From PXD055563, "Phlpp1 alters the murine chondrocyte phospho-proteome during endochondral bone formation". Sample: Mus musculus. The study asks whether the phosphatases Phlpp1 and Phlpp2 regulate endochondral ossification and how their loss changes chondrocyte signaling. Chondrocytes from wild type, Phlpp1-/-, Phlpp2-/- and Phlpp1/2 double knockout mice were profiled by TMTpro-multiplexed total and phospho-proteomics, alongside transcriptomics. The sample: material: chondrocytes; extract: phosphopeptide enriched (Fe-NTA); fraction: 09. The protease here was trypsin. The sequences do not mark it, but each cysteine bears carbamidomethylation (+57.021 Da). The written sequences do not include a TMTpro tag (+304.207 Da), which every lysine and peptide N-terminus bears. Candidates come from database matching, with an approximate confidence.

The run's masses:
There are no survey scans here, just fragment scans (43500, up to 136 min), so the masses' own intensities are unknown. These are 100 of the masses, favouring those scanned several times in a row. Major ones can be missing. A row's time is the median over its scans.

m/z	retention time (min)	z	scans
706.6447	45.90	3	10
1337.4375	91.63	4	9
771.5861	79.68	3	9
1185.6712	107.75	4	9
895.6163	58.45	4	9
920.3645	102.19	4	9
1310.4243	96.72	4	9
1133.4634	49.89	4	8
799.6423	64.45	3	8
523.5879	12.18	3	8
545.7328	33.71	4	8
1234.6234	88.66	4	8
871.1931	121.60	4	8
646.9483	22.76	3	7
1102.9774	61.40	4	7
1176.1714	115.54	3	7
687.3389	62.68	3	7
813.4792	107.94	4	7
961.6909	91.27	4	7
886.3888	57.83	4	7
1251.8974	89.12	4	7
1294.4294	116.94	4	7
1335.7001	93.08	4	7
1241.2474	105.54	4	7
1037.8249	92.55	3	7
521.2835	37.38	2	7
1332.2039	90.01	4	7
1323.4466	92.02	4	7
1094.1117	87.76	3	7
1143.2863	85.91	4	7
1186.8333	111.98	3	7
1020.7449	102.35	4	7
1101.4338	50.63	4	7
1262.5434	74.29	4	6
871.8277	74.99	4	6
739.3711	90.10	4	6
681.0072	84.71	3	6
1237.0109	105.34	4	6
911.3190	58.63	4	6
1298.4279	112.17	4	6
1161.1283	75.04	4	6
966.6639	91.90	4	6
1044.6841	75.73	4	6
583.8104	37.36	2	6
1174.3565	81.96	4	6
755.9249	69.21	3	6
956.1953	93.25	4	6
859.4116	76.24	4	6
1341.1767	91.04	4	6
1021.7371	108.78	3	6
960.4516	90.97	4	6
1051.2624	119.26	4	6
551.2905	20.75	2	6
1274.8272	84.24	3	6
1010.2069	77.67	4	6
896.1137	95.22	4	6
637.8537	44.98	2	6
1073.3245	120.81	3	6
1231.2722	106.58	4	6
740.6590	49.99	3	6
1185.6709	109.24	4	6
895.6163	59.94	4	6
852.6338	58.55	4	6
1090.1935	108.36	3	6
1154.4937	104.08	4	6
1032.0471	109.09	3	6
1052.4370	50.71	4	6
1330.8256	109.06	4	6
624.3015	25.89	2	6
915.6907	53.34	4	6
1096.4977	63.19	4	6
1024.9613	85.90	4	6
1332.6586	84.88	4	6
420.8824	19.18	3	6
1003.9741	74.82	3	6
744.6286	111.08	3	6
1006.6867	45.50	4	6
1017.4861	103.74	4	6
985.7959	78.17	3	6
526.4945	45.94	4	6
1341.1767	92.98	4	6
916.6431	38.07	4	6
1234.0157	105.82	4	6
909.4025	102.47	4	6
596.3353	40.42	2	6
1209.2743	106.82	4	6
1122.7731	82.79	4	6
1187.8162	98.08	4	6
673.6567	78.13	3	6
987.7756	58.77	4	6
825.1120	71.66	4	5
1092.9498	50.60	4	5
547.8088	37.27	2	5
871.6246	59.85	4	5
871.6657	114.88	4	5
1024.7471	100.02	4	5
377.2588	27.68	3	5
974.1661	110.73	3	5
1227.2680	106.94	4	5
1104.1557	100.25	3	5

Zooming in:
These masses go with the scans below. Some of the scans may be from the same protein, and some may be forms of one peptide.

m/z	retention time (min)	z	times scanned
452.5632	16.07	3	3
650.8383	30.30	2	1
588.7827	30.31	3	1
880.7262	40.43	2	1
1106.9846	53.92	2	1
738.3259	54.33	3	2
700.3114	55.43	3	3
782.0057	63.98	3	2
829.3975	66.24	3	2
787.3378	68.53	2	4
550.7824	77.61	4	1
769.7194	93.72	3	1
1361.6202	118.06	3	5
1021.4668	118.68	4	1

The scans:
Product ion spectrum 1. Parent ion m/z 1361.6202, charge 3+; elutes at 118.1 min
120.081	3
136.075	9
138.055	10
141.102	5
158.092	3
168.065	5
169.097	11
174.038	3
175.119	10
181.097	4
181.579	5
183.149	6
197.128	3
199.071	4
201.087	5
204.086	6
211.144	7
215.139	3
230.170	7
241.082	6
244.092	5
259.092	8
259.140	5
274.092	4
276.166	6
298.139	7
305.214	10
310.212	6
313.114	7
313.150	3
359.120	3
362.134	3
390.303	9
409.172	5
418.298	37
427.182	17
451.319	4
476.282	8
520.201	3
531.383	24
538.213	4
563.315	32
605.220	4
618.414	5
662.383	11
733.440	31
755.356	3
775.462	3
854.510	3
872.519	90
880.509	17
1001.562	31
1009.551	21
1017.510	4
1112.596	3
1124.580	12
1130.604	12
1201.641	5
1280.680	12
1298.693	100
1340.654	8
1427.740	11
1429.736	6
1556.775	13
Proposed peptide: LISDFEDTDGEGGAYT[Phospho]DNELEEPAEEPLVSSITR - 0.65; else LISDFEDTDGEGGAY[Phospho]TDNELEEPAEEPLVSSITR - 0.30
Localization is not certain.
Ions assigned (first sequence):
120.081	3	F immonium
136.075	9	Y immonium
138.055	10	?
141.102	5	internal PA-28
158.092	3	y1-17
168.065	5	?
169.097	11	internal PA
174.038	3	?
175.119	10	y1
181.097	4	?
181.579	5	?
183.149	6	internal PL-28
197.128	3	internal IT-18
199.071	4	?
201.087	5	internal AE
204.086	6	?
211.144	7	internal PL
215.139	3	internal IT
230.170	7	?
241.082	6	internal EE-18
244.092	5	internal NE
259.092	8	internal EE
259.140	5	y2-17
274.092	4	?
276.166	6	y2
298.139	7	internal EPA
305.214	10	cleaved tag
310.212	6	internal PLV
313.114	7	?
313.150	3	?
359.120	3	internal DNE
362.134	3	?
390.303	9	a1
409.172	5	?
418.298	37	b1
427.182	17	internal EEPA
451.319	4	?
476.282	8	y4
520.201	3	?
531.383	24	b2
538.213	4	?
563.315	32	y5
605.220	4	?
618.414	5	b3
662.383	11	y6
733.440	31	b4
755.356	3	?
775.462	3	y7
854.510	3	y8-18
872.519	90	y8
880.509	17	b5
1001.562	31	y9
1009.551	21	b6
1017.510	4	?
1112.596	3	y10-18
1124.580	12	b7
1130.604	12	y10
1201.641	5	y11
1280.680	12	y12-18
1298.693	100	y12
1340.654	8	b9
1427.740	11	y13
1429.736	6	?
1556.775	13	y14

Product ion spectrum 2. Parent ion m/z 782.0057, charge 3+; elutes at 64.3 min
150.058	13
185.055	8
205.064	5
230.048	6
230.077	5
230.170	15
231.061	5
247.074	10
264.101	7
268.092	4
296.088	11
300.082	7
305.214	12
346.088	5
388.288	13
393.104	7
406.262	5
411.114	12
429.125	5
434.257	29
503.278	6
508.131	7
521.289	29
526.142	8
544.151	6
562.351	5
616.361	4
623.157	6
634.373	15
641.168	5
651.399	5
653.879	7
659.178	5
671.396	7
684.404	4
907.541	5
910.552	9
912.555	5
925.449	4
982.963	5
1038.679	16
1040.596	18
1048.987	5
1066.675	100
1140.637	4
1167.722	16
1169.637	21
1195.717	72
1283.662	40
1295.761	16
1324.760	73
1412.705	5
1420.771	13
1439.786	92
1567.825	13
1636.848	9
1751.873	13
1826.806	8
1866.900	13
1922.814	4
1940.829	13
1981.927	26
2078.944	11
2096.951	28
Proposed peptide: ESLKEEDES[Phospho]DDDNM - 0.99
Ions assigned:
150.058	13	y1
185.055	8	?
205.064	5	?
230.048	6	?
230.077	5	internal DN
230.170	15	?
231.061	5	internal DD
247.074	10	y2-17
264.101	7	y2
268.092	4	?
296.088	11	?
300.082	7	?
305.214	12	cleaved tag
346.088	5	internal DDD
388.288	13	?
393.104	7	?
406.262	5	a1
411.114	12	?
429.125	5	?
434.257	29	b1
503.278	6	b2-18
508.131	7	?
521.289	29	b2
526.142	8	?
544.151	6	?
562.351	5	internal KE
616.361	4	b3-18
623.157	6	?
634.373	15	b3
641.168	5	?
651.399	5	?
653.879	7	b6-18^2+
659.178	5	?
671.396	7	?
684.404	4	?
907.541	5	?
910.552	9	?
912.555	5	?
925.449	4	?
982.963	5	?
1038.679	16	a4
1040.596	18	?
1048.987	5	b13-98^2+
1066.675	100	b4
1140.637	4	?
1167.722	16	a5
1169.637	21	?
1195.717	72	b5
1283.662	40	?
1295.761	16	?
1324.760	73	b6
1412.705	5	?
1420.771	13	?
1439.786	92	b7
1567.825	13	?
1636.848	9	?
1751.873	13	?
1826.806	8	?
1866.900	13	?
1922.814	4	?
1940.829	13	?
1981.927	26	?
2078.944	11	?
2096.951	28	?

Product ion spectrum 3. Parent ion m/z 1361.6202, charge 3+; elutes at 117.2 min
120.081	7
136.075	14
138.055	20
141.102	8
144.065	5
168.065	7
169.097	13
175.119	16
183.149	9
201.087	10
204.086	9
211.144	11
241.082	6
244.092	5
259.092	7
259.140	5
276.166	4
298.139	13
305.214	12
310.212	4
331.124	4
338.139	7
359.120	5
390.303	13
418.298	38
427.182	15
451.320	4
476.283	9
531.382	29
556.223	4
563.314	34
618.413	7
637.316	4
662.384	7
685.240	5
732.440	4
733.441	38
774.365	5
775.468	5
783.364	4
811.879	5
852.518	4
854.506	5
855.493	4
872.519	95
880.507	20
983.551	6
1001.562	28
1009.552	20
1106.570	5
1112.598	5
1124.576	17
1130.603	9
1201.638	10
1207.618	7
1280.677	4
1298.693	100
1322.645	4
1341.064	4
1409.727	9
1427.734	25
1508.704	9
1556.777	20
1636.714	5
Proposed peptide: LISDFEDT[Phospho]DGEGGAYTDNELEEPAEEPLVSSITR - 0.99
Ions assigned:
120.081	7	F immonium
136.075	14	Y immonium
138.055	20	?
141.102	8	internal PA-28
144.065	5	?
168.065	7	?
169.097	13	internal PA
175.119	16	y1
183.149	9	internal PL-28
201.087	10	internal AE
204.086	9	?
211.144	11	internal PL
241.082	6	internal EE-18
244.092	5	internal NE
259.092	7	internal EE
259.140	5	y2-17
276.166	4	y2
298.139	13	internal EPA
305.214	12	cleaved tag
310.212	4	internal PLV
331.124	4	internal TDN
338.139	7	?
359.120	5	internal DNE
390.303	13	a1
418.298	38	b1
427.182	15	internal EEPA
451.320	4	?
476.283	9	y4
531.382	29	b2
556.223	4	?
563.314	34	y5
618.413	7	b3
637.316	4	internal PAEEPL
662.384	7	y6
685.240	5	?
732.440	4	?
733.441	38	b4
774.365	5	?
775.468	5	y7
783.364	4	?
811.879	5	?
852.518	4	a5
854.506	5	y8-18
855.493	4	y8-17
872.519	95	y8
880.507	20	b5
983.551	6	y9-18
1001.562	28	y9
1009.552	20	b6
1106.570	5	b7-18
1112.598	5	y10-18
1124.576	17	b7
1130.603	9	y10
1201.638	10	y11
1207.618	7	b8-98
1280.677	4	y12-18
1298.693	100	y12
1322.645	4	b9-98
1341.064	4	?
1409.727	9	y13-18
1427.734	25	y13
1508.704	9	b11-98
1556.777	20	y14
1636.714	5	?

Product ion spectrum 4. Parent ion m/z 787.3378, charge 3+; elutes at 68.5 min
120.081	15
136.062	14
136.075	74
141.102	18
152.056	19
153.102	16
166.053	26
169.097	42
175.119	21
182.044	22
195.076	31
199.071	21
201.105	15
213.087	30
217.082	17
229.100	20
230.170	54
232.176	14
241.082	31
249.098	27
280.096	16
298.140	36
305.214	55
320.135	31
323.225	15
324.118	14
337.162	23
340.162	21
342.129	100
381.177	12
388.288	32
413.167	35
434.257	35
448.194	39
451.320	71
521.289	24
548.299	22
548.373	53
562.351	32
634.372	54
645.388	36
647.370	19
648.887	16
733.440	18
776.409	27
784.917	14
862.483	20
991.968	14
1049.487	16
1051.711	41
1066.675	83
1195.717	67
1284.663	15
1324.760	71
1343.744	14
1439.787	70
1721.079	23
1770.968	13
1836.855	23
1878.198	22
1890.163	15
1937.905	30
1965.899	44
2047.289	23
Compared with scan 2, the neutral mass is about 16.00 Da heavier. The peaks in common include that scan's b1, b2, b3, b4, b5, b6 and b7. Shifted by that mass: that scan's y1 to 166.053, y2 to 280.096.
Proposed peptide: ESLKEEDES[Phospho]DDDNM[Oxidation] - 0.99
Ions assigned:
120.081	15	?
136.062	14	?
136.075	74	?
141.102	18	?
152.056	19	?
153.102	16	?
166.053	26	y1
169.097	42	?
175.119	21	?
182.044	22	?
195.076	31	?
199.071	21	?
201.105	15	?
213.087	30	?
217.082	17	?
229.100	20	?
230.170	54	?
232.176	14	?
241.082	31	?
249.098	27	?
280.096	16	y2
298.140	36	?
305.214	55	cleaved tag
320.135	31	?
323.225	15	?
324.118	14	?
337.162	23	?
340.162	21	?
342.129	100	?
381.177	12	?
388.288	32	?
413.167	35	?
434.257	35	b1
448.194	39	?
451.320	71	?
521.289	24	b2
548.299	22	?
548.373	53	?
562.351	32	?
634.372	54	b3
645.388	36	?
647.370	19	?
648.887	16	?
733.440	18	?
776.409	27	b8-17^2+
784.917	14	b8^2+
862.483	20	?
991.968	14	b12-98^2+
1049.487	16	?
1051.711	41	?
1066.675	83	b4
1195.717	67	b5
1284.663	15	?
1324.760	71	b6
1343.744	14	?
1439.787	70	b7
1721.079	23	?
1770.968	13	?
1836.855	23	?
1878.198	22	?
1890.163	15	?
1937.905	30	?
1965.899	44	?
2047.289	23	?

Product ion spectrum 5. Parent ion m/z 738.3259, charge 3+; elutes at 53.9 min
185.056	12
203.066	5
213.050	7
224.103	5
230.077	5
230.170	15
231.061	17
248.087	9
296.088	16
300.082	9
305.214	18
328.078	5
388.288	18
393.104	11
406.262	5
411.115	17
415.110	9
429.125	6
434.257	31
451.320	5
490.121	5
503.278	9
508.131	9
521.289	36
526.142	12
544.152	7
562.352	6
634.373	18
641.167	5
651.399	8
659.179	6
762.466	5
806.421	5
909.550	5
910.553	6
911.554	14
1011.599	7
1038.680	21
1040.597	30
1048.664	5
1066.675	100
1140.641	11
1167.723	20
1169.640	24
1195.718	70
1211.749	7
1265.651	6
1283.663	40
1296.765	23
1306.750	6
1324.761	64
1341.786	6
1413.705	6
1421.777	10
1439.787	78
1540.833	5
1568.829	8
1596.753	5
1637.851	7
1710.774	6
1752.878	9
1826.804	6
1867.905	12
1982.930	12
Relative to scan 2, this peptide measures about 131.04 Da lighter. Recurring here: scan 2's b1, b2, b3, b4, b5, b6 and b7.
Proposed peptide: ESLKEEDES[Phospho]DDDN - 0.99
Ions assigned:
185.056	12	?
203.066	5	?
213.050	7	?
224.103	5	?
230.077	5	y2-18
230.170	15	?
231.061	17	y2-17
248.087	9	y2
296.088	16	?
300.082	9	?
305.214	18	cleaved tag
328.078	5	?
388.288	18	?
393.104	11	?
406.262	5	a1
411.115	17	?
415.110	9	?
429.125	6	?
434.257	31	b1
451.320	5	?
490.121	5	?
503.278	9	b2-18
508.131	9	?
521.289	36	b2
526.142	12	?
544.152	7	?
562.352	6	internal KE
634.373	18	b3
641.167	5	?
651.399	8	?
659.179	6	?
762.466	5	internal SLKE
806.421	5	internal KEED
909.550	5	?
910.553	6	?
911.554	14	?
1011.599	7	?
1038.680	21	a4
1040.597	30	?
1048.664	5	b4-18
1066.675	100	b4
1140.641	11	?
1167.723	20	a5
1169.640	24	?
1195.718	70	b5
1211.749	7	?
1265.651	6	?
1283.663	40	?
1296.765	23	a6
1306.750	6	b6-18
1324.761	64	b6
1341.786	6	?
1413.705	6	?
1421.777	10	b7-18
1439.787	78	b7
1540.833	5	a8
1568.829	8	b8
1596.753	5	?
1637.851	7	b9-98
1710.774	6	?
1752.878	9	b10-98
1826.804	6	?
1867.905	12	b11-98
1982.930	12	b12-98

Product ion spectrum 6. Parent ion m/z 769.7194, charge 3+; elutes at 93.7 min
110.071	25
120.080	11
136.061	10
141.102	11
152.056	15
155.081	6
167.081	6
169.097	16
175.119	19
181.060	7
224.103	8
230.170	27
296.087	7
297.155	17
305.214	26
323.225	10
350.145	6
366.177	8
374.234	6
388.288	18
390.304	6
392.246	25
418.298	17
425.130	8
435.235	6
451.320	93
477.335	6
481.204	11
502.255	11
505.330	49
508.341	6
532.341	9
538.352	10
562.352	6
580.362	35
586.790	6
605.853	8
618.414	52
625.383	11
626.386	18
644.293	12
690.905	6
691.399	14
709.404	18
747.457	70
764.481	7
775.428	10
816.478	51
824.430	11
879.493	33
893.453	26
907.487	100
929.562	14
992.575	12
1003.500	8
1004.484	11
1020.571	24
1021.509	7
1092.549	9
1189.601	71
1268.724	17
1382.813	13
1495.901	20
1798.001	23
Proposed peptide: SLLECIPAQS[Phospho]DEEK - 0.99
Ions assigned:
110.071	25	?
120.080	11	?
136.061	10	?
141.102	11	internal PA-28
152.056	15	?
155.081	6	?
167.081	6	?
169.097	16	internal PA
175.119	19	?
181.060	7	?
224.103	8	?
230.170	27	?
296.087	7	?
297.155	17	internal PAQ
305.214	26	cleaved tag
323.225	10	?
350.145	6	?
366.177	8	?
374.234	6	?
388.288	18	?
390.304	6	?
392.246	25	b1
418.298	17	?
425.130	8	?
435.235	6	?
451.320	93	y1
477.335	6	a2
481.204	11	?
502.255	11	?
505.330	49	b2
508.341	6	?
532.341	9	?
538.352	10	?
562.352	6	y2-18
580.362	35	y2
586.790	6	?
605.853	8	?
618.414	52	b3
625.383	11	?
626.386	18	?
644.293	12	y8^2+
690.905	6	?
691.399	14	y3-18
709.404	18	y3
747.457	70	b4
764.481	7	?
775.428	10	?
816.478	51	?
824.430	11	y4
879.493	33	a5
893.453	26	y5-98
907.487	100	b5
929.562	14	?
992.575	12	a6
1003.500	8	?
1004.484	11	?
1020.571	24	b6
1021.509	7	y6-98
1092.549	9	y7-98
1189.601	71	y8-98
1268.724	17	?
1382.813	13	?
1495.901	20	?
1798.001	23	?

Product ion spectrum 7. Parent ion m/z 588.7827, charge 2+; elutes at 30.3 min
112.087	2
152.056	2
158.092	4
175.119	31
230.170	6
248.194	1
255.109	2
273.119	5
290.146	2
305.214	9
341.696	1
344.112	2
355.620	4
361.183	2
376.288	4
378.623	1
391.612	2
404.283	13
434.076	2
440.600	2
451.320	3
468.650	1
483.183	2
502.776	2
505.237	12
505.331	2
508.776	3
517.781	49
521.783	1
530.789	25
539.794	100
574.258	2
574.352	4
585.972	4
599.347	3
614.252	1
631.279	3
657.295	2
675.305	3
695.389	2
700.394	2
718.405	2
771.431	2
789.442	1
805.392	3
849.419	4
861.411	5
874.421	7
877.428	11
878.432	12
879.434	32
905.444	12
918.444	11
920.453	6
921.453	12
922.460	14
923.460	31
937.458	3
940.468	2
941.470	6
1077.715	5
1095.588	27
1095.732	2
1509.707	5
Proposed peptide: VTS[Phospho]GSADR - 0.98
Ions assigned:
112.087	2	R-17 immonium
152.056	2	?
158.092	4	y1-17
175.119	31	y1
230.170	6	?
248.194	1	?
255.109	2	?
273.119	5	y2-17
290.146	2	y2
305.214	9	cleaved tag
341.696	1	?
344.112	2	?
355.620	4	?
361.183	2	y3
376.288	4	a1
378.623	1	?
391.612	2	?
404.283	13	b1
434.076	2	?
440.600	2	?
451.320	3	?
468.650	1	?
483.183	2	?
502.776	2	?
505.237	12	y5
505.331	2	b2
508.776	3	?
517.781	49	?
521.783	1	?
530.789	25	?
539.794	100	prec-98^2+
574.258	2	y6-98
574.352	4	b3-98
585.972	4	?
599.347	3	?
614.252	1	?
631.279	3	?
657.295	2	?
675.305	3	y7-98
695.389	2	?
700.394	2	?
718.405	2	b5-98
771.431	2	?
789.442	1	b6-98
805.392	3	?
849.419	4	?
861.411	5	?
874.421	7	?
877.428	11	?
878.432	12	?
879.434	32	?
905.444	12	?
918.444	11	?
920.453	6	?
921.453	12	?
922.460	14	?
923.460	31	?
937.458	3	?
940.468	2	?
941.470	6	?
1077.715	5	?
1095.588	27	?
1095.732	2	?
1509.707	5	?

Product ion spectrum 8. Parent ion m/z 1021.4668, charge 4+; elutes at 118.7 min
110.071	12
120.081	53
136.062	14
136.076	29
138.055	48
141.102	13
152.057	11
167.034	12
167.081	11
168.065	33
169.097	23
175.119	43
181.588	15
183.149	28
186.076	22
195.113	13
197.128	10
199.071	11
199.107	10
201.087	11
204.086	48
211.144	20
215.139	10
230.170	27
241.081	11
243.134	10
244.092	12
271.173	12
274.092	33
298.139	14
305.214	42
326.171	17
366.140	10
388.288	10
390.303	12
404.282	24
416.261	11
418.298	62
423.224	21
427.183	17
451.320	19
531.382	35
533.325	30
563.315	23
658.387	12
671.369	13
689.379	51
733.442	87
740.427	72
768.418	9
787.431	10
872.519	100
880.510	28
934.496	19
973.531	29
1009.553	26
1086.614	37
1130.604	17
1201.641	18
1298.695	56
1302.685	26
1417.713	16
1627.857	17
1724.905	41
Same neutral mass as scan 3, at another charge. A modification may sit on another residue here, which would move the fragments between the two sites. Shared peaks include scan 3's b5, b6, y1, y5, y8, y10, y11 and y12.
Proposed peptide: LISDFEDTDGEGGAY[Phospho]TDNELEEPAEEPLVSSITR - 0.55; else LISDFEDT[Phospho]DGEGGAYTDNELEEPAEEPLVSSITR - 0.30; else LISDFEDTDGEGGAYT[Phospho]DNELEEPAEEPLVSSITR - 0.05
Localization is not certain.
Ions assigned (first sequence):
110.071	12	?
120.081	53	F immonium
136.062	14	?
136.076	29	Y immonium
138.055	48	?
141.102	13	?
152.057	11	?
167.034	12	?
167.081	11	?
168.065	33	?
169.097	23	?
175.119	43	y1
181.588	15	?
183.149	28	?
186.076	22	?
195.113	13	?
197.128	10	?
199.071	11	?
199.107	10	?
201.087	11	?
204.086	48	?
211.144	20	?
215.139	10	?
230.170	27	?
241.081	11	?
243.134	10	?
244.092	12	internal GEG
271.173	12	?
274.092	33	?
298.139	14	internal EPA
305.214	42	cleaved tag
326.171	17	?
366.140	10	?
388.288	10	?
390.303	12	a1
404.282	24	?
416.261	11	?
418.298	62	b1
423.224	21	?
427.183	17	internal EEPA
451.320	19	?
531.382	35	b2
533.325	30	?
563.315	23	y5
658.387	12	?
671.369	13	?
689.379	51	?
733.442	87	b4
740.427	72	?
768.418	9	?
787.431	10	?
872.519	100	y8
880.510	28	b5
934.496	19	?
973.531	29	?
1009.553	26	b6
1086.614	37	?
1130.604	17	y10
1201.641	18	y11
1298.695	56	y12
1302.685	26	?
1417.713	16	?
1627.857	17	?
1724.905	41	?

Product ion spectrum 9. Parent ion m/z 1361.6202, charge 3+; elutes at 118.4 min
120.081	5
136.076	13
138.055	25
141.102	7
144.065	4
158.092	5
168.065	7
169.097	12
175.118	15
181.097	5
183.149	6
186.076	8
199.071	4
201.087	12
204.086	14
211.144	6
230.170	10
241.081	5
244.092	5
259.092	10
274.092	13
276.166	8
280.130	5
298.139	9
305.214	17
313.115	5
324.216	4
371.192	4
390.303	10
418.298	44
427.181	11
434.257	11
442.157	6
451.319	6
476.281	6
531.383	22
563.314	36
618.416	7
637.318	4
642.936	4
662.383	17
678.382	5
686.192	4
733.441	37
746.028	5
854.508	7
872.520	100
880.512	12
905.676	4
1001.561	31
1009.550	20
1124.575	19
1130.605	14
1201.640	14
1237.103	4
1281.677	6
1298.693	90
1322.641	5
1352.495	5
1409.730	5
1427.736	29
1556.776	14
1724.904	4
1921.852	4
Same precursor as scan 3. Recurring here: scan 3's y6, y8, y9, y10, y11, y12, y13 and y14.
Proposed peptide: LISDFEDT[Phospho]DGEGGAYTDNELEEPAEEPLVSSITR - 0.75; else LISDFEDTDGEGGAYT[Phospho]DNELEEPAEEPLVSSITR - 0.15; else LISDFEDTDGEGGAY[Phospho]TDNELEEPAEEPLVSSITR - 0.05
Localization is not certain.
Ions assigned (first sequence):
120.081	5	F immonium
136.076	13	Y immonium
138.055	25	?
141.102	7	internal PA-28
144.065	4	?
158.092	5	y1-17
168.065	7	?
169.097	12	internal PA
175.118	15	y1
181.097	5	?
183.149	6	internal PL-28
186.076	8	?
199.071	4	?
201.087	12	internal AE
204.086	14	?
211.144	6	internal PL
230.170	10	?
241.081	5	internal EE-18
244.092	5	internal NE
259.092	10	internal EE
274.092	13	?
276.166	8	y2
280.130	5	internal EPA-18
298.139	9	internal EPA
305.214	17	cleaved tag
313.115	5	?
324.216	4	?
371.192	4	?
390.303	10	a1
418.298	44	b1
427.181	11	internal EEPA
434.257	11	?
442.157	6	?
451.319	6	?
476.281	6	y4
531.383	22	b2
563.314	36	y5
618.416	7	b3
637.318	4	internal PAEEPL
642.936	4	?
662.383	17	y6
678.382	5	?
686.192	4	?
733.441	37	b4
746.028	5	?
854.508	7	y8-18
872.520	100	y8
880.512	12	b5
905.676	4	?
1001.561	31	y9
1009.550	20	b6
1124.575	19	b7
1130.605	14	y10
1201.640	14	y11
1237.103	4	?
1281.677	6	y12-17
1298.693	90	y12
1322.641	5	b9-98
1352.495	5	?
1409.730	5	y13-18
1427.736	29	y13
1556.776	14	y14
1724.904	4	?
1921.852	4	?

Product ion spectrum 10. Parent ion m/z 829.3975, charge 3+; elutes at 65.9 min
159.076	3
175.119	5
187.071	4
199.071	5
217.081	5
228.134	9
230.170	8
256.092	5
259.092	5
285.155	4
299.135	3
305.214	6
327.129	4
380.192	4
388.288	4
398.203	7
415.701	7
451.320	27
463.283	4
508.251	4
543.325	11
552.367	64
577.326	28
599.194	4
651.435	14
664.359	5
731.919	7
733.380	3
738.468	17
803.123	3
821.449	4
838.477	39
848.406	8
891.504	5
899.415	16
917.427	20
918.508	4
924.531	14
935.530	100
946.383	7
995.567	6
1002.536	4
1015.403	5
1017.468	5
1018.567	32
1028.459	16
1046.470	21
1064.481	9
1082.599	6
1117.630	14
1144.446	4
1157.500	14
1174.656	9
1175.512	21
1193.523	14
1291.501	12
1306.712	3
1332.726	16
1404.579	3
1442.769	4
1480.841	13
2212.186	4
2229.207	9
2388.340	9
Proposed peptide: GTNSS[Phospho]DSEELSAGESVTK - 0.95
Ions assigned:
159.076	3	?
175.119	5	?
187.071	4	?
199.071	5	?
217.081	5	?
228.134	9	?
230.170	8	?
256.092	5	?
259.092	5	?
285.155	4	?
299.135	3	?
305.214	6	cleaved tag
327.129	4	?
380.192	4	?
388.288	4	?
398.203	7	?
415.701	7	?
451.320	27	y1
463.283	4	b2
508.251	4	?
543.325	11	?
552.367	64	y2
577.326	28	b3
599.194	4	?
651.435	14	y3
664.359	5	b4
731.919	7	?
733.380	3	b5-98
738.468	17	y4
803.123	3	?
821.449	4	?
838.477	39	?
848.406	8	b6-98
891.504	5	?
899.415	16	?
917.427	20	?
918.508	4	?
924.531	14	y6
935.530	100	?
946.383	7	b6
995.567	6	y7
1002.536	4	?
1015.403	5	b7-18
1017.468	5	?
1018.567	32	?
1028.459	16	?
1046.470	21	?
1064.481	9	b8-98
1082.599	6	y8
1117.630	14	?
1144.446	4	b8-18
1157.500	14	?
1174.656	9	?
1175.512	21	?
1193.523	14	b9-98
1291.501	12	b9
1306.712	3	y10-18
1332.726	16	?
1404.579	3	b10
1442.769	4	?
1480.841	13	?
2212.186	4	?
2229.207	9	?
2388.340	9	?

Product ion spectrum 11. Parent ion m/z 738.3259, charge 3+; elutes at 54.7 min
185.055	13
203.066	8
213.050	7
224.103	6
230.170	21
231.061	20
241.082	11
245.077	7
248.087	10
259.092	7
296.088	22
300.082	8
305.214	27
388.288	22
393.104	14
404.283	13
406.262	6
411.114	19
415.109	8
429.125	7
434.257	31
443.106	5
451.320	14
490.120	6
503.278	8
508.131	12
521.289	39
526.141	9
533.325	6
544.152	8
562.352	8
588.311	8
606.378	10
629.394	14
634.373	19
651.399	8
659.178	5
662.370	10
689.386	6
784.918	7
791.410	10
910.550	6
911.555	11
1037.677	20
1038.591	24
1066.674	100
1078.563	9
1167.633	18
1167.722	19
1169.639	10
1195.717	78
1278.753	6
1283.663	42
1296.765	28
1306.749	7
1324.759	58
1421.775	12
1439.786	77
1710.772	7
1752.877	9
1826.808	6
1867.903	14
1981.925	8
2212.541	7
The same precursor as scan 5. Recurring here: that scan's b1, b2, b3, b4, b5, b6, b7 and y2.
Proposed peptide: ESLKEEDES[Phospho]DDDN - 0.99
Ions assigned:
185.055	13	?
203.066	8	?
213.050	7	?
224.103	6	?
230.170	21	?
231.061	20	y2-17
241.082	11	internal EE-18
245.077	7	internal ED
248.087	10	y2
259.092	7	internal EE
296.088	22	?
300.082	8	?
305.214	27	cleaved tag
388.288	22	?
393.104	14	?
404.283	13	?
406.262	6	a1
411.114	19	?
415.109	8	?
429.125	7	?
434.257	31	b1
443.106	5	?
451.320	14	?
490.120	6	?
503.278	8	b2-18
508.131	12	?
521.289	39	b2
526.141	9	?
533.325	6	?
544.152	8	?
562.352	8	internal KE
588.311	8	?
606.378	10	a3
629.394	14	?
634.373	19	b3
651.399	8	?
659.178	5	?
662.370	10	?
689.386	6	?
784.918	7	b8^2+
791.410	10	?
910.550	6	?
911.555	11	?
1037.677	20	?
1038.591	24	?
1066.674	100	b4
1078.563	9	?
1167.633	18	?
1167.722	19	a5
1169.639	10	?
1195.717	78	b5
1278.753	6	?
1283.663	42	?
1296.765	28	a6
1306.749	7	b6-18
1324.759	58	b6
1421.775	12	b7-18
1439.786	77	b7
1710.772	7	?
1752.877	9	b10-98
1826.808	6	?
1867.903	14	b11-98
1981.925	8	?
2212.541	7	?

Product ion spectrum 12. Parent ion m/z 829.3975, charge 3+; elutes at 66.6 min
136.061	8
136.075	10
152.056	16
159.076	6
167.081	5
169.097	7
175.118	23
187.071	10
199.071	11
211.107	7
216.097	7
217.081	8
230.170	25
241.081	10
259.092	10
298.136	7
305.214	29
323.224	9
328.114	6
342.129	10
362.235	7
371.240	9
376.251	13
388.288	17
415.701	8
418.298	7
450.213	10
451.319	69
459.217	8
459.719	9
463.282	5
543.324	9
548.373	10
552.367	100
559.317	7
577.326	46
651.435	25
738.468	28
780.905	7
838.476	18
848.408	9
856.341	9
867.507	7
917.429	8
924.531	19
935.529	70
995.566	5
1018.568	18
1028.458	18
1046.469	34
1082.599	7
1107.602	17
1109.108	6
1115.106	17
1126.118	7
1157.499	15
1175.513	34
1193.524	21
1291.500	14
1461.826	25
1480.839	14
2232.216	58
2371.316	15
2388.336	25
Same precursor as scan 10. The peaks in common include scan 10's b9, y1, y2, y3, y4, y6, y7 and y8.
Proposed peptide: GTNSS[Phospho]DSEELSAGESVTK - 0.55; else GTNS[Phospho]SDSEELSAGESVTK - 0.30; else GTNSSDS[Phospho]EELSAGESVTK - 0.15
Localization is not certain.
Ions assigned (first sequence):
136.061	8	?
136.075	10	?
152.056	16	?
159.076	6	?
167.081	5	?
169.097	7	?
175.118	23	?
187.071	10	?
199.071	11	?
211.107	7	?
216.097	7	internal SAG
217.081	8	?
230.170	25	?
241.081	10	?
259.092	10	?
298.136	7	?
305.214	29	cleaved tag
323.224	9	?
328.114	6	?
342.129	10	?
362.235	7	b1
371.240	9	?
376.251	13	?
388.288	17	?
415.701	8	?
418.298	7	?
450.213	10	?
451.319	69	y1
459.217	8	?
459.719	9	?
463.282	5	b2
543.324	9	?
548.373	10	?
552.367	100	y2
559.317	7	b3-18
577.326	46	b3
651.435	25	y3
738.468	28	y4
780.905	7	?
838.476	18	?
848.408	9	b6-98
856.341	9	?
867.507	7	y5
917.429	8	?
924.531	19	y6
935.529	70	?
995.566	5	y7
1018.568	18	?
1028.458	18	?
1046.469	34	?
1082.599	7	y8
1107.602	17	?
1109.108	6	?
1115.106	17	?
1126.118	7	?
1157.499	15	?
1175.513	34	?
1193.524	21	b9-98
1291.500	14	b9
1461.826	25	?
1480.839	14	?
2232.216	58	?
2371.316	15	?
2388.336	25	?

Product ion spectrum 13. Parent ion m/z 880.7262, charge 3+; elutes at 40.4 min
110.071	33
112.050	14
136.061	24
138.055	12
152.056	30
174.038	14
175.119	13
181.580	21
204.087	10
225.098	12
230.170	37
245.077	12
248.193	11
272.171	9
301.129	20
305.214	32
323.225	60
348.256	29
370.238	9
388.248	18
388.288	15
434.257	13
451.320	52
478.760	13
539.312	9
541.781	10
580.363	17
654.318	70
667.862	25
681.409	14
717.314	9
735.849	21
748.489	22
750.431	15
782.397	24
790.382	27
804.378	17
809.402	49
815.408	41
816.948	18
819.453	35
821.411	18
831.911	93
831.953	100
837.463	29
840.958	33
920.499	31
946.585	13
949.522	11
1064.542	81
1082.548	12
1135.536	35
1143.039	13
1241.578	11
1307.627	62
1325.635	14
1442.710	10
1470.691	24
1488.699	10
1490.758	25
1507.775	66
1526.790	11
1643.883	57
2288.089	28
Proposed peptide: RQQYS[Phospho]DQDYHSS[Phospho]TEK - 0.90; else RQQYS[Phospho]DQDYHS[Phospho]STEK - 0.10
Localization is not certain.
Ions assigned (first sequence):
110.071	33	H immonium
112.050	14	?
136.061	24	?
138.055	12	?
152.056	30	?
174.038	14	?
175.119	13	?
181.580	21	?
204.087	10	?
225.098	12	?
230.170	37	?
245.077	12	?
248.193	11	?
272.171	9	?
301.129	20	?
305.214	32	cleaved tag
323.225	60	?
348.256	29	?
370.238	9	?
388.248	18	?
388.288	15	?
434.257	13	?
451.320	52	y1
478.760	13	?
539.312	9	?
541.781	10	?
580.363	17	y2
654.318	70	b8-98^2+
667.862	25	?
681.409	14	y3
717.314	9	?
735.849	21	b9-98^2+
748.489	22	?
750.431	15	y4-98
782.397	24	?
790.382	27	?
804.378	17	b10-98^2+
809.402	49	?
815.408	41	?
816.948	18	?
819.453	35	?
821.411	18	?
831.911	93	?
831.953	100	?
837.463	29	y5-98
840.958	33	?
920.499	31	?
946.585	13	?
949.522	11	b5-98
1064.542	81	b6-98
1082.548	12	?
1135.536	35	?
1143.039	13	?
1241.578	11	?
1307.627	62	b8-98
1325.635	14	?
1442.710	10	?
1470.691	24	b9-98
1488.699	10	?
1490.758	25	?
1507.775	66	?
1526.790	11	?
1643.883	57	?
2288.089	28	?

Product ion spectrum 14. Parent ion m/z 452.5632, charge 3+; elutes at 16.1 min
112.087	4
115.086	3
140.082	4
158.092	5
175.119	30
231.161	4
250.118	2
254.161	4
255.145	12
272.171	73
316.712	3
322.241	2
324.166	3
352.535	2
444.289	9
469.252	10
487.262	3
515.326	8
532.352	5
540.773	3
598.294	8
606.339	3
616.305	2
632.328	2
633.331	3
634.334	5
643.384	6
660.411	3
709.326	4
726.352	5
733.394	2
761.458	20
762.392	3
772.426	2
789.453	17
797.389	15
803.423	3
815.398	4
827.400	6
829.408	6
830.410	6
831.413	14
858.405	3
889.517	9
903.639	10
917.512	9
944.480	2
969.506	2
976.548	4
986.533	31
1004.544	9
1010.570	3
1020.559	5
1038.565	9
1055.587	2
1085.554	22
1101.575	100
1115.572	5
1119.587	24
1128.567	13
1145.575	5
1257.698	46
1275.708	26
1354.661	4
Proposed peptide: RAQEQS[Phospho]PR - 0.99
Ions assigned:
112.087	4	R-17 immonium
115.086	3	?
140.082	4	?
158.092	5	y1-17
175.119	30	y1
231.161	4	b1^2+
250.118	2	?
254.161	4	y2-18
255.145	12	y2-17
272.171	73	y2
316.712	3	?
322.241	2	?
324.166	3	?
352.535	2	?
444.289	9	?
469.252	10	y4-98
487.262	3	?
515.326	8	b2-17
532.352	5	b2
540.773	3	?
598.294	8	y5-98
606.339	3	?
616.305	2	?
632.328	2	?
633.331	3	?
634.334	5	?
643.384	6	b3-17
660.411	3	b3
709.326	4	?
726.352	5	y6-98
733.394	2	?
761.458	20	a4
762.392	3	?
772.426	2	b4-17
789.453	17	b4
797.389	15	y7-98
803.423	3	?
815.398	4	?
827.400	6	?
829.408	6	?
830.410	6	?
831.413	14	?
858.405	3	?
889.517	9	a5
903.639	10	?
917.512	9	b5
944.480	2	?
969.506	2	?
976.548	4	?
986.533	31	b6-98
1004.544	9	?
1010.570	3	?
1020.559	5	?
1038.565	9	?
1055.587	2	?
1085.554	22	?
1101.575	100	?
1115.572	5	?
1119.587	24	?
1128.567	13	?
1145.575	5	?
1257.698	46	?
1275.708	26	?
1354.661	4	?

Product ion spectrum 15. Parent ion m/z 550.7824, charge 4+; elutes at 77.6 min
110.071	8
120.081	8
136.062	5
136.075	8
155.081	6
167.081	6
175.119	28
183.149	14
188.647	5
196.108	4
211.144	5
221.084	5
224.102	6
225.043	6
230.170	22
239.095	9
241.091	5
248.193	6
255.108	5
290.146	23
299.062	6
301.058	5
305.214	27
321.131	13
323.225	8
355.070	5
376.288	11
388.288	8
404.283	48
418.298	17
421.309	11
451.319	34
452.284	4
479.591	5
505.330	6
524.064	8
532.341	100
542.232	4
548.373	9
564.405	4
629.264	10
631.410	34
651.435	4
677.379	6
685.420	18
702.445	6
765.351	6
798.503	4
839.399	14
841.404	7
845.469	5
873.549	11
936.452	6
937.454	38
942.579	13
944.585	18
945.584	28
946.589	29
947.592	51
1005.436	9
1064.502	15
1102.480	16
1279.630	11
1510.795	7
Proposed peptide: VQVAPLQGS[Phospho]PPLSHDDR - 0.99
Ions assigned:
110.071	8	H immonium
120.081	8	?
136.062	5	?
136.075	8	?
155.081	6	?
167.081	6	?
175.119	28	y1
183.149	14	?
188.647	5	?
196.108	4	?
211.144	5	?
221.084	5	?
224.102	6	?
225.043	6	?
230.170	22	?
239.095	9	?
241.091	5	?
248.193	6	?
255.108	5	?
290.146	23	y2
299.062	6	?
301.058	5	?
305.214	27	cleaved tag
321.131	13	?
323.225	8	?
355.070	5	?
376.288	11	a1
388.288	8	?
404.283	48	b1
418.298	17	?
421.309	11	?
451.319	34	?
452.284	4	?
479.591	5	?
505.330	6	?
524.064	8	?
532.341	100	b2
542.232	4	y4
548.373	9	?
564.405	4	?
629.264	10	y5
631.410	34	b3
651.435	4	?
677.379	6	?
685.420	18	b4-17
702.445	6	b4
765.351	6	?
798.503	4	?
839.399	14	y7
841.404	7	?
845.469	5	?
873.549	11	?
936.452	6	y8
937.454	38	?
942.579	13	?
944.585	18	?
945.584	28	?
946.589	29	?
947.592	51	?
1005.436	9	?
1064.502	15	?
1102.480	16	?
1279.630	11	?
1510.795	7	?

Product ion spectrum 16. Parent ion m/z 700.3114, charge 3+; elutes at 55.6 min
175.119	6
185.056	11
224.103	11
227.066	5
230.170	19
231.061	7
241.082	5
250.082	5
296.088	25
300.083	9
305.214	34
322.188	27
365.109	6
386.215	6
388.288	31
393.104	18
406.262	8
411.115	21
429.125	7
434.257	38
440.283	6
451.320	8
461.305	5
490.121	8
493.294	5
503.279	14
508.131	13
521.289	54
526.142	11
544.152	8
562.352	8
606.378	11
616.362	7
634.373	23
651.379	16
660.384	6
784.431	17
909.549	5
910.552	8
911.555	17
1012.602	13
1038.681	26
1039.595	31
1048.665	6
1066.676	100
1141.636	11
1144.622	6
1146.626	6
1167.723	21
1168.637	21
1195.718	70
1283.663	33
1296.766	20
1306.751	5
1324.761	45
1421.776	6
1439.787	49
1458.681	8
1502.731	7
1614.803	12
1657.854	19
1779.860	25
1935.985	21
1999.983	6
Relative to scan 5, this peptide measures about 114.04 Da lighter. Recurring here: scan 5's b1, b2, b3, b4, b5, b6 and b7.
Proposed peptide: ESLKEEDES[Phospho]DDD - 0.99
Ions assigned:
175.119	6	?
185.056	11	?
224.103	11	?
227.066	5	?
230.170	19	?
231.061	7	y2-18
241.082	5	?
250.082	5	?
296.088	25	?
300.083	9	?
305.214	34	cleaved tag
322.188	27	?
365.109	6	?
386.215	6	?
388.288	31	?
393.104	18	?
406.262	8	a1
411.115	21	?
429.125	7	?
434.257	38	b1
440.283	6	?
451.320	8	?
461.305	5	?
490.121	8	?
493.294	5	a2
503.279	14	b2-18
508.131	13	?
521.289	54	b2
526.142	11	?
544.152	8	?
562.352	8	internal KE
606.378	11	a3
616.362	7	b3-18
634.373	23	b3
651.379	16	?
660.384	6	?
784.431	17	?
909.549	5	?
910.552	8	?
911.555	17	?
1012.602	13	?
1038.681	26	a4
1039.595	31	?
1048.665	6	b4-18
1066.676	100	b4
1141.636	11	?
1144.622	6	?
1146.626	6	?
1167.723	21	a5
1168.637	21	?
1195.718	70	b5
1283.663	33	?
1296.766	20	a6
1306.751	5	b6-18
1324.761	45	b6
1421.776	6	b7-18
1439.787	49	b7
1458.681	8	?
1502.731	7	?
1614.803	12	?
1657.854	19	?
1779.860	25	?
1935.985	21	?
1999.983	6	?

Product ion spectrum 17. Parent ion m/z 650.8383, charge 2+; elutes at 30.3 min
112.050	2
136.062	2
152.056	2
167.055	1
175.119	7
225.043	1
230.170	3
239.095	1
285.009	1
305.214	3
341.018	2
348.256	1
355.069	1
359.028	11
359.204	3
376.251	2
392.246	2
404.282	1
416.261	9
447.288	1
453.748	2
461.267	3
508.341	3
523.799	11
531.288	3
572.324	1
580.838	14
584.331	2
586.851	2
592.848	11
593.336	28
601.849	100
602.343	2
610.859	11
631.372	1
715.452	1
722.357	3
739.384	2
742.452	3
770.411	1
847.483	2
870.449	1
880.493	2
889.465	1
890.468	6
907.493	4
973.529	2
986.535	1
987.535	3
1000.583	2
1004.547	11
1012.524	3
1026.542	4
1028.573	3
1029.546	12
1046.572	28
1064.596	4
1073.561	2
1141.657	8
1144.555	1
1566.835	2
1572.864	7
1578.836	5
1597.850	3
Proposed peptide: AAS[Phospho]RDQLR - 0.98
Ions assigned:
112.050	2	?
136.062	2	?
152.056	2	?
167.055	1	?
175.119	7	y1
225.043	1	?
230.170	3	?
239.095	1	?
285.009	1	?
305.214	3	cleaved tag
341.018	2	?
348.256	1	a1
355.069	1	?
359.028	11	?
359.204	3	?
376.251	2	b1
392.246	2	?
404.282	1	?
416.261	9	y3
447.288	1	b2
453.748	2	?
461.267	3	?
508.341	3	?
523.799	11	?
531.288	3	y4
572.324	1	?
580.838	14	?
584.331	2	?
586.851	2	?
592.848	11	?
593.336	28	?
601.849	100	prec-98^2+
602.343	2	?
610.859	11	?
631.372	1	?
715.452	1	?
722.357	3	?
739.384	2	?
742.452	3	?
770.411	1	?
847.483	2	?
870.449	1	?
880.493	2	?
889.465	1	?
890.468	6	?
907.493	4	?
973.529	2	?
986.535	1	?
987.535	3	?
1000.583	2	?
1004.547	11	?
1012.524	3	?
1026.542	4	?
1028.573	3	b7-98
1029.546	12	?
1046.572	28	?
1064.596	4	?
1073.561	2	?
1141.657	8	?
1144.555	1	?
1566.835	2	?
1572.864	7	?
1578.836	5	?
1597.850	3	?

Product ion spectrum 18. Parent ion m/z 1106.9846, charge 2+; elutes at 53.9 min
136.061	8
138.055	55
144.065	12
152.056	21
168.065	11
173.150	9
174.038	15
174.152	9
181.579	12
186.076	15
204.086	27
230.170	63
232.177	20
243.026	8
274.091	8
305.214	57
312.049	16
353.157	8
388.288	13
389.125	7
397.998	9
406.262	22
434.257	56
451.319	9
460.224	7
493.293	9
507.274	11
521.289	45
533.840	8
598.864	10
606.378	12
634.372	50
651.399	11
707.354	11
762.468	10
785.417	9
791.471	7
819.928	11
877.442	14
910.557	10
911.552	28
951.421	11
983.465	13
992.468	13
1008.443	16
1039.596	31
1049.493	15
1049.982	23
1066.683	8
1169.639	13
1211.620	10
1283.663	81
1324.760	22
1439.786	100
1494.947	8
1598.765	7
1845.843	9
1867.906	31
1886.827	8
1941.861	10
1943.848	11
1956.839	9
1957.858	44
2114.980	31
The same neutral mass as scan 5, in a different charge state and at about the same time. The peaks in common include that scan's b1, b2, b3, b4, b6 and b7.
Proposed peptide: ESLKEEDES[Phospho]DDDN - 0.99
Ions assigned:
136.061	8	?
138.055	55	?
144.065	12	?
152.056	21	?
168.065	11	?
173.150	9	?
174.038	15	?
174.152	9	?
181.579	12	?
186.076	15	?
204.086	27	?
230.170	63	?
232.177	20	?
243.026	8	?
274.091	8	?
305.214	57	cleaved tag
312.049	16	?
353.157	8	?
388.288	13	?
389.125	7	?
397.998	9	?
406.262	22	a1
434.257	56	b1
451.319	9	?
460.224	7	?
493.293	9	a2
507.274	11	?
521.289	45	b2
533.840	8	?
598.864	10	?
606.378	12	a3
634.372	50	b3
651.399	11	?
707.354	11	?
762.468	10	internal SLKE
785.417	9	?
791.471	7	?
819.928	11	?
877.442	14	?
910.557	10	?
911.552	28	?
951.421	11	?
983.465	13	?
992.468	13	?
1008.443	16	?
1039.596	31	?
1049.493	15	?
1049.982	23	?
1066.683	8	b4
1169.639	13	?
1211.620	10	?
1283.663	81	?
1324.760	22	b6
1439.786	100	b7
1494.947	8	?
1598.765	7	?
1845.843	9	?
1867.906	31	b11-98
1886.827	8	?
1941.861	10	?
1943.848	11	?
1956.839	9	?
1957.858	44	?
2114.980	31	?

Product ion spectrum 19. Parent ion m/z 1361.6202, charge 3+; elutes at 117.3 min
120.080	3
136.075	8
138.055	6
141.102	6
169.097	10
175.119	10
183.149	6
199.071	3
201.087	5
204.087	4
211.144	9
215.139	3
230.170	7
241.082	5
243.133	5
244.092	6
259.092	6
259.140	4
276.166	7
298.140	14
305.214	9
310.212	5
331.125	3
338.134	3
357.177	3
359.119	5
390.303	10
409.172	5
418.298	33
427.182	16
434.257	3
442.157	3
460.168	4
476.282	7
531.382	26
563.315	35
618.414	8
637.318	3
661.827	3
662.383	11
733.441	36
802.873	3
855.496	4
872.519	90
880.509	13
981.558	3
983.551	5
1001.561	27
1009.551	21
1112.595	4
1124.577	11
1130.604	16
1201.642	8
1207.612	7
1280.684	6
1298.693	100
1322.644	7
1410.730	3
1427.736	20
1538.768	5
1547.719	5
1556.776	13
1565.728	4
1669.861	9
The same precursor as scan 3 and at about the same time. Shared peaks include scan 3's y6, y8, y9, y10, y11, y12, y13 and y14.
Proposed peptide: LISDFEDT[Phospho]DGEGGAYTDNELEEPAEEPLVSSITR - 0.95
Ions assigned:
120.080	3	F immonium
136.075	8	Y immonium
138.055	6	?
141.102	6	internal PA-28
169.097	10	internal PA
175.119	10	y1
183.149	6	internal PL-28
199.071	3	?
201.087	5	internal AE
204.087	4	?
211.144	9	internal PL
215.139	3	internal IT
230.170	7	?
241.082	5	internal EE-18
243.133	5	internal EL
244.092	6	internal NE
259.092	6	internal EE
259.140	4	y2-17
276.166	7	y2
298.140	14	internal EPA
305.214	9	cleaved tag
310.212	5	internal PLV
331.125	3	internal TDN
338.134	3	?
357.177	3	internal NEL
359.119	5	internal DNE
390.303	10	a1
409.172	5	?
418.298	33	b1
427.182	16	internal EEPA
434.257	3	?
442.157	3	?
460.168	4	internal TDNE
476.282	7	y4
531.382	26	b2
563.315	35	y5
618.414	8	b3
637.318	3	internal PAEEPL
661.827	3	?
662.383	11	y6
733.441	36	b4
802.873	3	?
855.496	4	y8-17
872.519	90	y8
880.509	13	b5
981.558	3	a6
983.551	5	y9-18
1001.561	27	y9
1009.551	21	b6
1112.595	4	y10-18
1124.577	11	b7
1130.604	16	y10
1201.642	8	y11
1207.612	7	b8-98
1280.684	6	y12-18
1298.693	100	y12
1322.644	7	b9-98
1410.730	3	?
1427.736	20	y13
1538.768	5	y14-18
1547.719	5	?
1556.776	13	y14
1565.728	4	b12-98
1669.861	9	y15

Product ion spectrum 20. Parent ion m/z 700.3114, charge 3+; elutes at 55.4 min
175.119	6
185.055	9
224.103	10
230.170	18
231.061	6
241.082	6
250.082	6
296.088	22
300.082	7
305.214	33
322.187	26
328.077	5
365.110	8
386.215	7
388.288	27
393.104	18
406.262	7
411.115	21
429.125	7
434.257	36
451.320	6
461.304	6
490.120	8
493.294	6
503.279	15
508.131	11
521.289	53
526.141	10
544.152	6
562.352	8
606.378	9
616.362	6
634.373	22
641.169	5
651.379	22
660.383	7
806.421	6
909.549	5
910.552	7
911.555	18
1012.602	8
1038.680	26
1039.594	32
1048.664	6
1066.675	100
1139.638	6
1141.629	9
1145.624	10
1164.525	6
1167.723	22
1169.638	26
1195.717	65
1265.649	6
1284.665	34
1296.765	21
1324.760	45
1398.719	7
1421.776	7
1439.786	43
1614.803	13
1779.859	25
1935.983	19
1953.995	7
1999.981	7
The same precursor as scan 16 and at about the same time. Recurring here: that scan's b1, b2, b3, b4, b5, b6 and b7.
Proposed peptide: ESLKEEDES[Phospho]DDD - 0.99
Ions assigned:
175.119	6	?
185.055	9	?
224.103	10	?
230.170	18	?
231.061	6	y2-18
241.082	6	?
250.082	6	?
296.088	22	?
300.082	7	?
305.214	33	cleaved tag
322.187	26	?
328.077	5	?
365.110	8	?
386.215	7	?
388.288	27	?
393.104	18	?
406.262	7	a1
411.115	21	?
429.125	7	?
434.257	36	b1
451.320	6	?
461.304	6	?
490.120	8	?
493.294	6	a2
503.279	15	b2-18
508.131	11	?
521.289	53	b2
526.141	10	?
544.152	6	?
562.352	8	?
606.378	9	a3
616.362	6	b3-18
634.373	22	b3
641.169	5	?
651.379	22	?
660.383	7	?
806.421	6	internal KEED
909.549	5	?
910.552	7	?
911.555	18	?
1012.602	8	?
1038.680	26	a4
1039.594	32	?
1048.664	6	b4-18
1066.675	100	b4
1139.638	6	?
1141.629	9	?
1145.624	10	?
1164.525	6	?
1167.723	22	a5
1169.638	26	?
1195.717	65	b5
1265.649	6	?
1284.665	34	?
1296.765	21	a6
1324.760	45	b6
1398.719	7	?
1421.776	7	b7-18
1439.786	43	b7
1614.803	13	?
1779.859	25	?
1935.983	19	?
1953.995	7	?
1999.981	7	?

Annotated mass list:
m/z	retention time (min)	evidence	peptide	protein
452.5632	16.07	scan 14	RAQEQS[Phospho]PR	Glyr1
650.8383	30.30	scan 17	AAS[Phospho]RDQLR	Tjp2
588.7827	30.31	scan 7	VTS[Phospho]GSADR	Glyr1
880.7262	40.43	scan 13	RQQYS[Phospho]DQDYHSS[Phospho]TEK (site uncertain)	Tjp2
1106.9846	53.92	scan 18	ESLKEEDES[Phospho]DDDN	Psma3
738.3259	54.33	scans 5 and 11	ESLKEEDES[Phospho]DDDN	Psma3
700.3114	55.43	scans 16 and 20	ESLKEEDES[Phospho]DDD	Psma3
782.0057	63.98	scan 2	ESLKEEDES[Phospho]DDDNM	Psma3
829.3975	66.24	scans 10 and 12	GTNSS[Phospho]DSEELSAGESVTK	Arid4b
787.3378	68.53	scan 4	ESLKEEDES[Phospho]DDDNM[Oxidation]	Psma3
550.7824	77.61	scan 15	VQVAPLQGS[Phospho]PPLSHDDR	Tjp2
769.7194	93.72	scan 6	SLLECIPAQS[Phospho]DEEK	Arid4b
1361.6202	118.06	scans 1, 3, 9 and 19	LISDFEDT[Phospho]DGEGGAYTDNELEEPAEEPLVSSITR	Tjp2
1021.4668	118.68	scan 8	LISDFEDTDGEGGAY[Phospho]TDNELEEPAEEPLVSSITR (site uncertain)	Tjp2

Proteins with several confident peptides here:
- Scans 1, 3, 8, 9, 13, 15, 17 and 19: 4 peptides of Tight junction protein 2 (Tjp2, Q9Z0U1). These scans cover residues 99-115, 400-414, 900-933 and 958-965 of its 1167 residues.
- Scans 2, 4, 5, 11, 16, 18 and 20: 3 peptides of Proteasome subunit alpha type-3 (Psma3, O70435). These scans cover residues 242-255 of its 255 residues.
- Scans 6, 10 and 12: 2 peptides of AT-rich interactive domain-containing protein 4B (Arid4b, A2CG63). These scans cover residues 473-486 and 1151-1168 of its 1314 residues.
- Scans 7 and 14: 2 peptides of Cytokine-like nuclear factor N-PAC (Glyr1, Q922P9). These scans cover residues 147-154 and 161-168 of its 546 residues.